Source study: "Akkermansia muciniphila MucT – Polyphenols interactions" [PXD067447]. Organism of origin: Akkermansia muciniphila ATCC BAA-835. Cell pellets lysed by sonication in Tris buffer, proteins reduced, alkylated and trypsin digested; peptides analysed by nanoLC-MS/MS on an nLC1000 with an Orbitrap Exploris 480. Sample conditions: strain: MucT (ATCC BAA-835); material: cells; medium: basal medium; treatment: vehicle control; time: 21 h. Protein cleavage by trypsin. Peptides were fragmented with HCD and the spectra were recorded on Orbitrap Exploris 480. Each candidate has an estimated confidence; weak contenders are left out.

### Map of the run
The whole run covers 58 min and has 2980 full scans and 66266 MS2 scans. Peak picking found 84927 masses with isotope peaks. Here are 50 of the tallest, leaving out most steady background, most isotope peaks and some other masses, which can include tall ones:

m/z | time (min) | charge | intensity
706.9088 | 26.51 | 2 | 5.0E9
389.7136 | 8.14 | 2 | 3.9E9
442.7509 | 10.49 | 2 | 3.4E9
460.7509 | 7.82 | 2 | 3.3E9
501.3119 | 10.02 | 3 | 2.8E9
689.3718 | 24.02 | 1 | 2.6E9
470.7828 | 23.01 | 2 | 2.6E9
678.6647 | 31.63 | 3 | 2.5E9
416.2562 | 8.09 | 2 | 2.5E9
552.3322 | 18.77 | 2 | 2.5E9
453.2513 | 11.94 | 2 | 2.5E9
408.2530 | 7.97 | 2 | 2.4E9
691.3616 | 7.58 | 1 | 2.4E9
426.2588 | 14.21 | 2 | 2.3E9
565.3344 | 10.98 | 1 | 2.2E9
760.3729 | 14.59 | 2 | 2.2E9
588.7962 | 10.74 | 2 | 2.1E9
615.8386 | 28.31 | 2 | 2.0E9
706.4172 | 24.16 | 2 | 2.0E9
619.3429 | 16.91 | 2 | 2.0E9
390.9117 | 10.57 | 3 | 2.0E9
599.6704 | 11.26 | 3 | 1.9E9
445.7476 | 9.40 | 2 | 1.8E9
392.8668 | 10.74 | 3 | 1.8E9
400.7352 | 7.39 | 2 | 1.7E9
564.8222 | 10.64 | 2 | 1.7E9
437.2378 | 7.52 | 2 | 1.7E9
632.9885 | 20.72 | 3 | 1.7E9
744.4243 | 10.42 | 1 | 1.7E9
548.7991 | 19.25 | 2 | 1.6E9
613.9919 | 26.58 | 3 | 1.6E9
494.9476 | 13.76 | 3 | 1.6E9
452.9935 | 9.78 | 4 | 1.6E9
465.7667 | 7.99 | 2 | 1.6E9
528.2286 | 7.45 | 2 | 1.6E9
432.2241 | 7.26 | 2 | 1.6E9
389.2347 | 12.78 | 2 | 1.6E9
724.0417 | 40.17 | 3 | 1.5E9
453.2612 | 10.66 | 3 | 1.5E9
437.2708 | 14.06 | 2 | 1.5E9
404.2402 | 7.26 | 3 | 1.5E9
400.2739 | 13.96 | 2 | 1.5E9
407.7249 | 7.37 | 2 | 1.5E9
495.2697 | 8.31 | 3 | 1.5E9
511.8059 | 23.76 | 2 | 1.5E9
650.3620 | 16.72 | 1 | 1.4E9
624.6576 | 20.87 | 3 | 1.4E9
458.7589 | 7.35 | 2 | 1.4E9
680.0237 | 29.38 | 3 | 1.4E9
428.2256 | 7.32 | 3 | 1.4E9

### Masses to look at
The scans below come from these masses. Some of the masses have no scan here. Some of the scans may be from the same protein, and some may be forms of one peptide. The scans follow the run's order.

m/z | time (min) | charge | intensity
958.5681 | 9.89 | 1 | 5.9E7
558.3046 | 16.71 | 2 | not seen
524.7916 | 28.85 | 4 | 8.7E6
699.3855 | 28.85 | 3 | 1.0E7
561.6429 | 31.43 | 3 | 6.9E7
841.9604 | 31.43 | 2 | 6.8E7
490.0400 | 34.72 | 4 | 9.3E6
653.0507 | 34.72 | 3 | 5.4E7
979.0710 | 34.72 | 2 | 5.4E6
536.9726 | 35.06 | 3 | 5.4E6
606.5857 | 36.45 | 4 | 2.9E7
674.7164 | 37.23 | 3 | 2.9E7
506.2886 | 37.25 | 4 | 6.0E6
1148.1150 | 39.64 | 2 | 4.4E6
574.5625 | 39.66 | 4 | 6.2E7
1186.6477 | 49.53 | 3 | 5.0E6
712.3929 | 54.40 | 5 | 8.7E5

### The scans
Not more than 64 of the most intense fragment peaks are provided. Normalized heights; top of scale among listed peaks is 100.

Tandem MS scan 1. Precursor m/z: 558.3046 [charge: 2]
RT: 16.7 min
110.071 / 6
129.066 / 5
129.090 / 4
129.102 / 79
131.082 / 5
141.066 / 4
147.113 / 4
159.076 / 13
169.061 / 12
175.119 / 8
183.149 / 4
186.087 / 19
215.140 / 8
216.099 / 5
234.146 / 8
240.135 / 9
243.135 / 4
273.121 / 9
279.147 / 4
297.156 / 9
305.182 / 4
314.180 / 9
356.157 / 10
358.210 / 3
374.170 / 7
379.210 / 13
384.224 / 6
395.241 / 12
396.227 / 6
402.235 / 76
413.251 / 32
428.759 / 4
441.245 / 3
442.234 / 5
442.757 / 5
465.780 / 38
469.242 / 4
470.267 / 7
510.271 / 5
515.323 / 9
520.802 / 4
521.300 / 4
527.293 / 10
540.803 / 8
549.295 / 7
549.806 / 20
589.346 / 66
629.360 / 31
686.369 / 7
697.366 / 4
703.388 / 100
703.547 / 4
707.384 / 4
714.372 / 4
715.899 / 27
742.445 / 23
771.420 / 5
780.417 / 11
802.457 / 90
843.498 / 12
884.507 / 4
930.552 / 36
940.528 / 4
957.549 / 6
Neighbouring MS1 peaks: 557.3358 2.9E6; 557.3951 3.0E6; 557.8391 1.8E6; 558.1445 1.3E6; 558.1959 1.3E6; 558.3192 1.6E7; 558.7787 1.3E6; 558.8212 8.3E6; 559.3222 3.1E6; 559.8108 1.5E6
Likeliest peptide: TGNTINIPASK 90%
Identified fragments: 147.11 is y1+, 234.15 is y2+, 305.18 is y3+, 402.24 is y4+, 515.32 is y5+, 629.36 is y6+, 742.45 is y7+, 843.50 is y8+, 957.55 is y9+, 159.08 is b2+, 273.12 is b3+, 374.17 is b4+, 714.37 is b7+, 129.10 is y1-H2O+, 384.22 is y4-H2O+, 413.25 is y8-H2O++, 940.53 is y9-NH3+, 470.27 is y9-H2O++, 141.07 is b2-H2O+, 356.16 is b4-H2O+, 469.24 is b5-H2O+, 131.08 is a2+, 549.30 is prec-H2O++, 396.23 is internal NIPA
Another precursor seems to contribute: GQKVNPIGFR [z=2] - 175.12 is y1+, 186.09 is b2+, 314.18 is b3+, 379.21 is y3+, 527.29 is b5+, 589.35 is y5+, 703.39 is y6+, 802.46 is y7+, 930.55 is y8+

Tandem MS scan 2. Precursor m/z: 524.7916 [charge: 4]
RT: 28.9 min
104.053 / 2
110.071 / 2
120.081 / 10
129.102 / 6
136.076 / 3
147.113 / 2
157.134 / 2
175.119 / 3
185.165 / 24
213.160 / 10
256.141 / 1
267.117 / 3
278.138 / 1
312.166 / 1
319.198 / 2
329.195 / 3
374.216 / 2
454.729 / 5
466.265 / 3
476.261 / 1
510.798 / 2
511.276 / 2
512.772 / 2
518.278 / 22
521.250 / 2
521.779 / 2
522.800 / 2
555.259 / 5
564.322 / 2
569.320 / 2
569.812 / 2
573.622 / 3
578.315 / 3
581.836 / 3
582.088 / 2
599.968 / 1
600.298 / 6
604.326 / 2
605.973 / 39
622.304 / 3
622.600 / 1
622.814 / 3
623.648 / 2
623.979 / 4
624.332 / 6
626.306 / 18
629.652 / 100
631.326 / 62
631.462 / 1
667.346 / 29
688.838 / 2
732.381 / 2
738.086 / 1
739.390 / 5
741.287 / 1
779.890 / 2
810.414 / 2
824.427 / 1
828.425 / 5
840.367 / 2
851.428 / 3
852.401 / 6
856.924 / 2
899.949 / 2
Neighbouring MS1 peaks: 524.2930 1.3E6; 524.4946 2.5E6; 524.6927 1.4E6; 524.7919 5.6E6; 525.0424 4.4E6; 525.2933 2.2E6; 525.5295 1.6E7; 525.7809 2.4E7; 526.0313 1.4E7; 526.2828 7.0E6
Likeliest peptide: EGVKESGKVQIIGFGTFATK 90%
Identified fragments: 147.11 is y1+, 319.20 is y3+, 466.27 is y4+, 624.33 is y6+, 828.43 is y8+, 521.78 is b10++, 578.32 is b11++, 129.10 is y1-H2O+, 810.41 is y8-H2O+, 512.77 is b10-H2O++, 569.32 is b11-H2O++, 569.81 is b11-NH3++, 120.08 is F immonium

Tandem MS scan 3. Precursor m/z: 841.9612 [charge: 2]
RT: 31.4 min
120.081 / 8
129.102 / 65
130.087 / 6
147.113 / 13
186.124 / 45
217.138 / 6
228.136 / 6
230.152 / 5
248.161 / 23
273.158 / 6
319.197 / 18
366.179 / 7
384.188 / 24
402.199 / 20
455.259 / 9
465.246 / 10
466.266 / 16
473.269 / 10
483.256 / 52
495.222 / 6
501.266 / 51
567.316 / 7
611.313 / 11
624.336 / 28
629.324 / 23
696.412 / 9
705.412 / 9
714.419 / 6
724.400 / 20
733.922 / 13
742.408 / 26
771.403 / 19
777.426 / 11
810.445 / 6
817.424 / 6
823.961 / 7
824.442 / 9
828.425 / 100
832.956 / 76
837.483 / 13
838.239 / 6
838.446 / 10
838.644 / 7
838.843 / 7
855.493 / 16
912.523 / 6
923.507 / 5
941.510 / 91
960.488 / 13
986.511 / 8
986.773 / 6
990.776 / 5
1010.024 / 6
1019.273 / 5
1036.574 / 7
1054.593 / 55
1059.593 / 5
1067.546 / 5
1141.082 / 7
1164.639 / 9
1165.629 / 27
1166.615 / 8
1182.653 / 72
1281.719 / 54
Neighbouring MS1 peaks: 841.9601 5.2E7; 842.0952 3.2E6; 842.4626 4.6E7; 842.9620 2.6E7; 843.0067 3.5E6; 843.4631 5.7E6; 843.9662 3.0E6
Compared with scan 2, the neutral mass is about 413.23 Da lighter. Shared peaks include scan 2's y1+, y3+, y4+, y6+ and y8+.
Likeliest peptide: ESGKVQIIGFGTFATK 99%
Identified fragments: 147.11 is y1+, 248.16 is y2+, 319.20 is y3+, 466.27 is y4+, 567.32 is y5+, 624.34 is y6+, 771.40 is y7+, 828.43 is y8+, 941.51 is y9+, 1054.59 is y10+, 1182.65 is y11+, 1281.72 is y12+, 705.41 is y13++, 733.92 is y14++, 402.20 is b4+, 501.27 is b5+, 629.32 is b6+, 742.41 is b7+, 855.49 is b8+, 912.52 is b9+, 1059.59 is b10+, 129.10 is y1-H2O+, 130.09 is y1-NH3+, 230.15 is y2-H2O+, 923.51 is y9-H2O+, 1036.57 is y10-H2O+, 1164.64 is y11-H2O+, 1165.63 is y11-NH3+, 696.41 is y13-H2O++, 384.19 is b4-H2O+, 483.26 is b5-H2O+, 611.31 is b6-H2O+, 724.40 is b7-H2O+, 837.48 is b8-H2O+, 473.27 is a5+, 714.42 is a7+, 832.96 is prec-H2O++, 186.12 is internal GK, 228.14 is internal VQ, 273.16 is internal SGK, 120.08 is F immonium

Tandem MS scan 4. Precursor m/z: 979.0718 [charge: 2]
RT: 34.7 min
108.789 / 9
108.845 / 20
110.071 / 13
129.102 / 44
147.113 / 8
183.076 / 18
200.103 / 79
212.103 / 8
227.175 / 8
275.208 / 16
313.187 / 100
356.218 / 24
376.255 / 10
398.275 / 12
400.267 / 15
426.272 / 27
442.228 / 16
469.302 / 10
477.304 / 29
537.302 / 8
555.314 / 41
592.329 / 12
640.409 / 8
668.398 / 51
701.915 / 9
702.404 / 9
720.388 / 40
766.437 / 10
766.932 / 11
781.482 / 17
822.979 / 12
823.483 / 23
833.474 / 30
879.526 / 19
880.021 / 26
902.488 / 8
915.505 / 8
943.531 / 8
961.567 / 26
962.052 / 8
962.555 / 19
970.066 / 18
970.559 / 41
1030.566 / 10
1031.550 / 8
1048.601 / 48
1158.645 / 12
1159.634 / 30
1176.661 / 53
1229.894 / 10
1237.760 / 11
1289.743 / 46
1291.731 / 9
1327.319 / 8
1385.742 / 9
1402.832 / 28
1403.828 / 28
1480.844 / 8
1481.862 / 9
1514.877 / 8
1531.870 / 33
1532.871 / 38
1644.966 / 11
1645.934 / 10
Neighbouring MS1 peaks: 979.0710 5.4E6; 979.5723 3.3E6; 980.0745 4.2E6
Likeliest peptide: AQLIELIQSKLGADTTKK 99%
Identified fragments: 147.11 is y1+, 275.21 is y2+, 376.26 is y3+, 477.30 is y4+, 592.33 is y5+, 720.39 is y7+, 833.47 is y8+, 961.57 is y9+, 1048.60 is y10+, 1176.66 is y11+, 1289.74 is y12+, 1402.83 is y13+, 701.92 is y13++, 1531.87 is y14+, 766.44 is y14++, 1644.97 is y15+, 822.98 is y15++, 879.53 is y16++, 200.10 is b2+, 313.19 is b3+, 426.27 is b4+, 555.31 is b5+, 668.40 is b6+, 781.48 is b7+, 1237.76 is b11+, 1480.84 is b14+, 129.10 is y1-H2O+, 1158.65 is y11-H2O+, 1159.63 is y11-NH3+, 183.08 is b2-NH3+, 537.30 is b5-H2O+, 398.28 is a4+, 970.07 is prec-H2O++, 970.56 is prec-NH3++, 227.18 is internal LI, 356.22 is internal LIE, 469.30 is internal LIEL, 766.93 is y14++ isotope, 823.48 is y15++ isotope, 880.02 is y16++ isotope, 1403.83 is y13+ isotope, 1532.87 is y14+ isotope

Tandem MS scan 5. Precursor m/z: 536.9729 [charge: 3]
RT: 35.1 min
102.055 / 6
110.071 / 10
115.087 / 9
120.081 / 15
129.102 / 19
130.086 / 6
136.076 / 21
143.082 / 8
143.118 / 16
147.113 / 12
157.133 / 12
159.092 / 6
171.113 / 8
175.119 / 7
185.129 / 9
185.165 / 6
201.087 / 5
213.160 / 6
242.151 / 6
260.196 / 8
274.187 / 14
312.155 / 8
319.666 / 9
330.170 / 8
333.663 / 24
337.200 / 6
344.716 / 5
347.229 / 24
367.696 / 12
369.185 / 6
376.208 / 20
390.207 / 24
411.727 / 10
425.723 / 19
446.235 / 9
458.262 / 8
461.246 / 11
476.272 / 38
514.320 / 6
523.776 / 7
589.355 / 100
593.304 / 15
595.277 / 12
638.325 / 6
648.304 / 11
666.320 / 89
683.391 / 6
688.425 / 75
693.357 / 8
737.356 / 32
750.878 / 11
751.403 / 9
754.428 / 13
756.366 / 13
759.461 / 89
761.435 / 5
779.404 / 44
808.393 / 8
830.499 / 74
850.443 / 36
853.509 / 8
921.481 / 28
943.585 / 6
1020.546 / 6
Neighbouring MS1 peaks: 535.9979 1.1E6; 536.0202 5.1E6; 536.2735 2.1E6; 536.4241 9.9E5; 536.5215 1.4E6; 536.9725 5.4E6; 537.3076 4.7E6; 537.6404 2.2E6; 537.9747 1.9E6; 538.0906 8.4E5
Likeliest peptide: KHAEEALAAVLESIK 99%
Identified fragments: 147.11 is y1+, 260.20 is y2+, 347.23 is y3+, 476.27 is y4+, 589.36 is y5+, 688.43 is y6+, 344.72 is y6++, 759.46 is y7+, 830.50 is y8+, 943.59 is y9+, 337.20 is b3+, 595.28 is b5+, 666.32 is b6+, 333.66 is b6++, 779.40 is b7+, 390.21 is b7++, 850.44 is b8+, 425.72 is b8++, 921.48 is b9+, 461.25 is b9++, 1020.55 is b10+, 129.10 is y1-H2O+, 130.09 is y1-NH3+, 458.26 is y4-H2O+, 648.30 is b6-H2O+, 638.33 is a6+, 115.09 is internal AA-CO, 143.08 is internal AA, 143.12 is internal AV-CO, 157.13 is internal AL-CO, 171.11 is internal AV, 185.13 is internal AL, 185.17 is internal VL-CO, 201.09 is internal AE, 213.16 is internal VL, 242.15 is internal AAV, 102.06 is E immonium, 110.07 is H immonium

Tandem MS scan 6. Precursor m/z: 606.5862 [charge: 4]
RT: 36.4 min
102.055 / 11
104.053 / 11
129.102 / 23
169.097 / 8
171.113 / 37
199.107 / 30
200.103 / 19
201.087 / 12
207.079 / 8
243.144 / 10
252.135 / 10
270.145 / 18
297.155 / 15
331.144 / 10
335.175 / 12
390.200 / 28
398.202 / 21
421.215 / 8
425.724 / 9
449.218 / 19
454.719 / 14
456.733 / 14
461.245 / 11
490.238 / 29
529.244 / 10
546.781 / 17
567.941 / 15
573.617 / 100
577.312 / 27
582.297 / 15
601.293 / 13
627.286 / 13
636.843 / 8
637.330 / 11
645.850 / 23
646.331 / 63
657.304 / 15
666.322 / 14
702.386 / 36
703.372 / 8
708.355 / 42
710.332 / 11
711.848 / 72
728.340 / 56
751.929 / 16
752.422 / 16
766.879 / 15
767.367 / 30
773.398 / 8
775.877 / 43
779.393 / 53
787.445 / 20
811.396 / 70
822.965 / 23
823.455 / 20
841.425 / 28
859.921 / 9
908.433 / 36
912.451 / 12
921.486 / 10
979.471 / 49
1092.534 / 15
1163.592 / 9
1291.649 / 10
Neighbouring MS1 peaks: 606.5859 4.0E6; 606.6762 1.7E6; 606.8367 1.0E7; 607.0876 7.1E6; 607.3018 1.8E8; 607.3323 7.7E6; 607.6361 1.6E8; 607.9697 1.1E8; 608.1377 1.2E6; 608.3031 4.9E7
Compared with scan 5, this peptide measures about 814.42 Da heavier. The peaks in common include scan 5's b6+, b7+, b7++, b8++, b9+ and b9++. Shifted by that mass, divided by the ion's charge: that scan's y6++ to 751.93 (y14++ here).
Likeliest peptide: KHAEEALAAVLESIKEGVKESGK 90%
Identified fragments: 645.85 is y12++, 702.39 is y13++, 751.93 is y14++, 787.45 is y15++, 822.97 is y16++, 666.32 is b6+, 779.39 is b7+, 390.20 is b7++, 425.72 is b8++, 921.49 is b9+, 461.25 is b9++, 129.10 is y1-H2O+, 636.84 is y12-H2O++, 637.33 is y12-NH3++, 449.22 is b4-NH3+, 102.06 is E immonium
Another precursor seems to contribute: TPAQMGAALAEAMKNKGM [z=3] - 199.11 is b2+, 207.08 is y2+, 270.15 is b3+, 335.18 is y3+, 398.20 is b4+, 529.24 is b5+, 577.31 is y5+, 657.30 is b7+, 708.36 is y6+, 728.34 is b8+, 841.43 is b9+, 908.43 is y8+, 979.47 is y9+, 1163.59 is y11+, 1291.65 is y13+

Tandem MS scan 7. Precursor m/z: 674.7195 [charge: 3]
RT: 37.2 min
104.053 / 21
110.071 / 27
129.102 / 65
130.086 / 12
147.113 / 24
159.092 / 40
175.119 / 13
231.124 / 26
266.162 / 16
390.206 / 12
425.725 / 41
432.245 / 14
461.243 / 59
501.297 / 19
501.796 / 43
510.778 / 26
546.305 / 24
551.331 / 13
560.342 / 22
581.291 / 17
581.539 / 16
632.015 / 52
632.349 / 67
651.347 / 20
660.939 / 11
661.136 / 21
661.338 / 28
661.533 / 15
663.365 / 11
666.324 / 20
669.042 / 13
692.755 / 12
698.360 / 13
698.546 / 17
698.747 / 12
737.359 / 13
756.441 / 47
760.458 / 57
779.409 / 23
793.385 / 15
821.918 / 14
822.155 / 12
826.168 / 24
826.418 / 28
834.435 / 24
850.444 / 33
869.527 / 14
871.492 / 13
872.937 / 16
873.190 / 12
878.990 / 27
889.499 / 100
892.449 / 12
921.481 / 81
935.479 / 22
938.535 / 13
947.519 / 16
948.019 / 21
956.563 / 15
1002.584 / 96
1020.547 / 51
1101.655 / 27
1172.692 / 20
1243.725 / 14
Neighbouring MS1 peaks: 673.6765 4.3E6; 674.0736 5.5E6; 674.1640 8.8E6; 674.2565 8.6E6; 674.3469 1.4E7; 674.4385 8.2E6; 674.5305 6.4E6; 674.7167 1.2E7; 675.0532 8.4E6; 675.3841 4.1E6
Against scan 6, this peptide measures about 401.18 Da lighter. Recurring here: that scan's b6+, b7+, b7++, b8++, b9+ and b9++. Shifted by that mass, divided by the ion's charge: that scan's y13++ to 501.80 (y9++ here), y14++ to 551.33 (y10++ here).
Likeliest peptide: KHAEEALAAVLESIKEGVK 90%
Identified fragments: 147.11 is y1+, 432.25 is y4+, 560.34 is y5+, 760.46 is y7+, 889.50 is y8+, 1002.58 is y9+, 501.80 is y9++, 1101.66 is y10+, 551.33 is y10++, 1172.69 is y11+, 1243.73 is y12+, 878.99 is y17++, 947.52 is y18++, 632.02 is y18+++, 266.16 is b2+, 666.32 is b6+, 779.41 is b7+, 390.21 is b7++, 850.44 is b8+, 425.73 is b8++, 921.48 is b9+, 461.24 is b9++, 1020.55 is b10+, 510.78 is b10++, 129.10 is y1-H2O+, 130.09 is y1-NH3+, 871.49 is y8-H2O+, 669.04 is prec-NH3+++, 110.07 is H immonium, 632.35 is y18+++ isotope, 948.02 is y18++ isotope

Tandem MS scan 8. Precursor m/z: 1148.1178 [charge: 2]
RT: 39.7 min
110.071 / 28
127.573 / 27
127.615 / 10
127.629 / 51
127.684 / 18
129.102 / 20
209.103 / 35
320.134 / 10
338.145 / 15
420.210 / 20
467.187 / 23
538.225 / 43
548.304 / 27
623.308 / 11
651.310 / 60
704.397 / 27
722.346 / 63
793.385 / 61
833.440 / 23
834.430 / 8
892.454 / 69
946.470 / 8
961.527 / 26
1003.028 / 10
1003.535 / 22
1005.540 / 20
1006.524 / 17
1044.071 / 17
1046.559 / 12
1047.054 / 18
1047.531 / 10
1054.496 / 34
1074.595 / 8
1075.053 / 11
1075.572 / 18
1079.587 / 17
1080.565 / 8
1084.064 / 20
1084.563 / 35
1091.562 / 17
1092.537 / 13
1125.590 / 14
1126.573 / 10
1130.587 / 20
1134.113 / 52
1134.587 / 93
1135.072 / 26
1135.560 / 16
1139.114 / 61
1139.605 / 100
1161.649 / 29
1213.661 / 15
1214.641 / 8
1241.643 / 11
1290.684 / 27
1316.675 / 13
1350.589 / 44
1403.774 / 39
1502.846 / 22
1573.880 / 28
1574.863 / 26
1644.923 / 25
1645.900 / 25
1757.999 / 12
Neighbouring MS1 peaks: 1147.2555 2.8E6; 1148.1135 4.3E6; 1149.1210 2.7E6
Against scan 6, this peptide measures about 128.09 Da lighter. Shifted by that mass: scan 6's b6+ to 538.23 (b5+ here), b7+ to 651.31 (b6+ here), b9+ to 793.39 (b8+ here).
Likeliest peptide: HAEEALAAVLESIKEGVKESGK 99%
Identified fragments: 420.21 is y4+, 548.30 is y5+, 704.40 is y7+, 833.44 is y8+, 961.53 is y9+, 1161.65 is y11+, 1290.68 is y12+, 1403.77 is y13+, 1502.85 is y14+, 1573.88 is y15+, 1644.92 is y16+, 1758.00 is y17+, 1044.07 is y20++, 1079.59 is y21++, 209.10 is b2+, 338.15 is b3+, 467.19 is b4+, 538.23 is b5+, 651.31 is b6+, 722.35 is b7+, 793.39 is b8+, 892.45 is b9+, 1005.54 is b10+, 1134.59 is b11+, 1003.03 is b19++, 1046.56 is b20++, 1075.05 is b21++, 129.10 is y1-H2O+, 320.13 is b3-H2O+, 1316.68 is b13-H2O+, 1139.11 is prec-H2O++, 1139.61 is prec-NH3++, 110.07 is H immonium, 1003.54 is b19++ isotope, 1047.05 is b20++ isotope

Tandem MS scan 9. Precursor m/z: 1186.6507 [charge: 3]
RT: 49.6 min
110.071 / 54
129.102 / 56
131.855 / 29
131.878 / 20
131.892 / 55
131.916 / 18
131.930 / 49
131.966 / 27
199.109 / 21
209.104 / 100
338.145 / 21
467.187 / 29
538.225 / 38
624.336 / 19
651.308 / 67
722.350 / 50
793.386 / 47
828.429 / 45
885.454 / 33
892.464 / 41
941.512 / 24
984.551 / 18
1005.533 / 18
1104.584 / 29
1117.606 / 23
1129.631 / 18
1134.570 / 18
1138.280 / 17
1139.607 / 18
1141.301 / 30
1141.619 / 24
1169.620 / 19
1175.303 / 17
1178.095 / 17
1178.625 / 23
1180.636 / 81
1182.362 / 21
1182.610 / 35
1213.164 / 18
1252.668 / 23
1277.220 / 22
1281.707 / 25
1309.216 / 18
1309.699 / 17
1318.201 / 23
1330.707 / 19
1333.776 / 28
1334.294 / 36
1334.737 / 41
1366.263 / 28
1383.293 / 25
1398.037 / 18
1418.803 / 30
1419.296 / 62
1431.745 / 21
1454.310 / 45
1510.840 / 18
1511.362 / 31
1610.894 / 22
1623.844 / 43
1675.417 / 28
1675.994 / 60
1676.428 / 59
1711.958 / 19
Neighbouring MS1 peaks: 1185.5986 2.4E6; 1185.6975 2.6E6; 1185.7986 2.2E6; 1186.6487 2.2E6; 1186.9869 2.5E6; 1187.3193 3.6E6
Relative to scan 8, this peptide measures about 1262.71 Da heavier. The peaks in common include that scan's b4+, b5+, b6+, b7+, b8+, b9+, b10+ and b11+. Moved by the same mass, divided by the ion's charge: scan 8's y20++ to 1675.42 (y32++ here).
Likeliest peptide: HAEEALAAVLESIKEGVKESGKVQIIGFGTFATK 90%
Identified fragments: 624.34 is y6+, 828.43 is y8+, 941.51 is y9+, 1281.71 is y12+, 1277.22 is y24++, 1383.29 is y26++, 1418.80 is y27++, 1454.31 is y28++, 1510.84 is y29++, 1610.89 is y31++, 1675.42 is y32++, 209.10 is b2+, 338.15 is b3+, 467.19 is b4+, 538.23 is b5+, 651.31 is b6+, 722.35 is b7+, 793.39 is b8+, 892.46 is b9+, 1005.53 is b10+, 1134.57 is b11+, 1252.67 is b24++, 1309.22 is b25++, 129.10 is y1-H2O+, 1180.64 is prec-H2O+++, 110.07 is H immonium, 1419.30 is y27++ isotope

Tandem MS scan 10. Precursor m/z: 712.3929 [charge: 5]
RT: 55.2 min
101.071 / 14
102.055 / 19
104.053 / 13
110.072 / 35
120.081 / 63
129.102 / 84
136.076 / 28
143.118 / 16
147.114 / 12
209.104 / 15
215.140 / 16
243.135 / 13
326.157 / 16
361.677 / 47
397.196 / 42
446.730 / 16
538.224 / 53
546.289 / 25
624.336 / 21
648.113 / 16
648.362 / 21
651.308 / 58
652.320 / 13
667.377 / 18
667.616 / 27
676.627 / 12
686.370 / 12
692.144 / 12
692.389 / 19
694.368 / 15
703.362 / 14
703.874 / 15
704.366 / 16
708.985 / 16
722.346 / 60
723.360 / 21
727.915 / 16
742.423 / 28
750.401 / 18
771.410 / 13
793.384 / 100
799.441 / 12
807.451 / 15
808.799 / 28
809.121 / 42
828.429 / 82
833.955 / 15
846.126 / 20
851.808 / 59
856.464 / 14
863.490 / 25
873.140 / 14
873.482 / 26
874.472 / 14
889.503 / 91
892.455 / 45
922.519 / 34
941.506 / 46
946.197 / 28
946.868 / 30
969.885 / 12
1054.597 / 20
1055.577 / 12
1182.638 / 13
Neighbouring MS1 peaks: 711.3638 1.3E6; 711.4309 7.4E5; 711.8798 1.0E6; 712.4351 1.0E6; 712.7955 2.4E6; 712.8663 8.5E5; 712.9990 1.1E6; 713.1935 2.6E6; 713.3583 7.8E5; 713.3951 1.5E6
Same neutral mass as scan 9, at another charge, but 6 min later. The peaks in common include scan 9's b5+, b6+, b7+, b8+, b9+, y6+, y8+ and y9+.
Likeliest peptide: HAEEALAAVLESIKEGVKESGKVQIIGFGTFATK 90%
Identified fragments: 147.11 is y1+, 624.34 is y6+, 771.41 is y7+, 828.43 is y8+, 941.51 is y9+, 1054.60 is y10+, 1182.64 is y11+, 808.80 is y23+++, 851.81 is y24+++, 889.50 is y25+++, 922.52 is y26+++, 946.20 is y27+++, 969.89 is y28+++, 209.10 is b2+, 538.22 is b5+, 651.31 is b6+, 326.16 is b6++, 722.35 is b7+, 361.68 is b7++, 793.38 is b8+, 397.20 is b8++, 892.46 is b9+, 446.73 is b9++, 874.47 is b17++, 873.14 is b25+++, 129.10 is y1-H2O+, 708.99 is prec-NH3^5, 215.14 is internal LE-CO, 243.14 is internal LE, 101.07 is Q immonium, 102.06 is E immonium, 110.07 is H immonium, 120.08 is F immonium, 873.48 is b25+++ isotope

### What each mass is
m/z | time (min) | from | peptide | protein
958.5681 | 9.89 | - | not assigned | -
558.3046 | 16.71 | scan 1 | TGNTINIPASK | Histone family protein DNA-binding protein (B2UNJ4)
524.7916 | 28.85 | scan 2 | EGVKESGKVQIIGFGTFATK | Histone family protein DNA-binding protein (B2UNJ4)
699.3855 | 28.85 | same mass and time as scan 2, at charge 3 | EGVKESGKVQIIGFGTFATK | Histone family protein DNA-binding protein (B2UNJ4)
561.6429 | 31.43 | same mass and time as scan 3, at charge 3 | ESGKVQIIGFGTFATK | Histone family protein DNA-binding protein (B2UNJ4)
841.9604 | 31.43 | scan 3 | ESGKVQIIGFGTFATK | Histone family protein DNA-binding protein (B2UNJ4)
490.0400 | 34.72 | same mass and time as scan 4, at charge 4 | AQLIELIQSKLGADTTKK | Histone family protein DNA-binding protein (B2UNJ4)
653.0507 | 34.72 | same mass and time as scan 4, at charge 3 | AQLIELIQSKLGADTTKK | Histone family protein DNA-binding protein (B2UNJ4)
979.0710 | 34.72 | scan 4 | AQLIELIQSKLGADTTKK | Histone family protein DNA-binding protein (B2UNJ4)
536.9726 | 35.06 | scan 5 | KHAEEALAAVLESIK | Histone family protein DNA-binding protein (B2UNJ4)
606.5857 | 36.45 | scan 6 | KHAEEALAAVLESIKEGVKESGK | Histone family protein DNA-binding protein (B2UNJ4)
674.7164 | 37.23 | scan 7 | KHAEEALAAVLESIKEGVK | Histone family protein DNA-binding protein (B2UNJ4)
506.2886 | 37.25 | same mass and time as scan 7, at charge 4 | KHAEEALAAVLESIKEGVK | Histone family protein DNA-binding protein (B2UNJ4)
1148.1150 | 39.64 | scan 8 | HAEEALAAVLESIKEGVKESGK | Histone family protein DNA-binding protein (B2UNJ4)
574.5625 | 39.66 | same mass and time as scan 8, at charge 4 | HAEEALAAVLESIKEGVKESGK | Histone family protein DNA-binding protein (B2UNJ4)
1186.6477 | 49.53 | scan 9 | HAEEALAAVLESIKEGVKESGKVQIIGFGTFATK | Histone family protein DNA-binding protein (B2UNJ4)
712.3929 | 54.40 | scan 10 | HAEEALAAVLESIKEGVKESGKVQIIGFGTFATK | Histone family protein DNA-binding protein (B2UNJ4)

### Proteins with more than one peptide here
- Scans 1, 2, 3, 4, 5, 6, 7, 8, 9 and 10: 9 peptides of Histone family protein DNA-binding protein (Amuc_1896, B2UNJ4). These scans cover residues 4-55 and 67-77 of its 89 residues.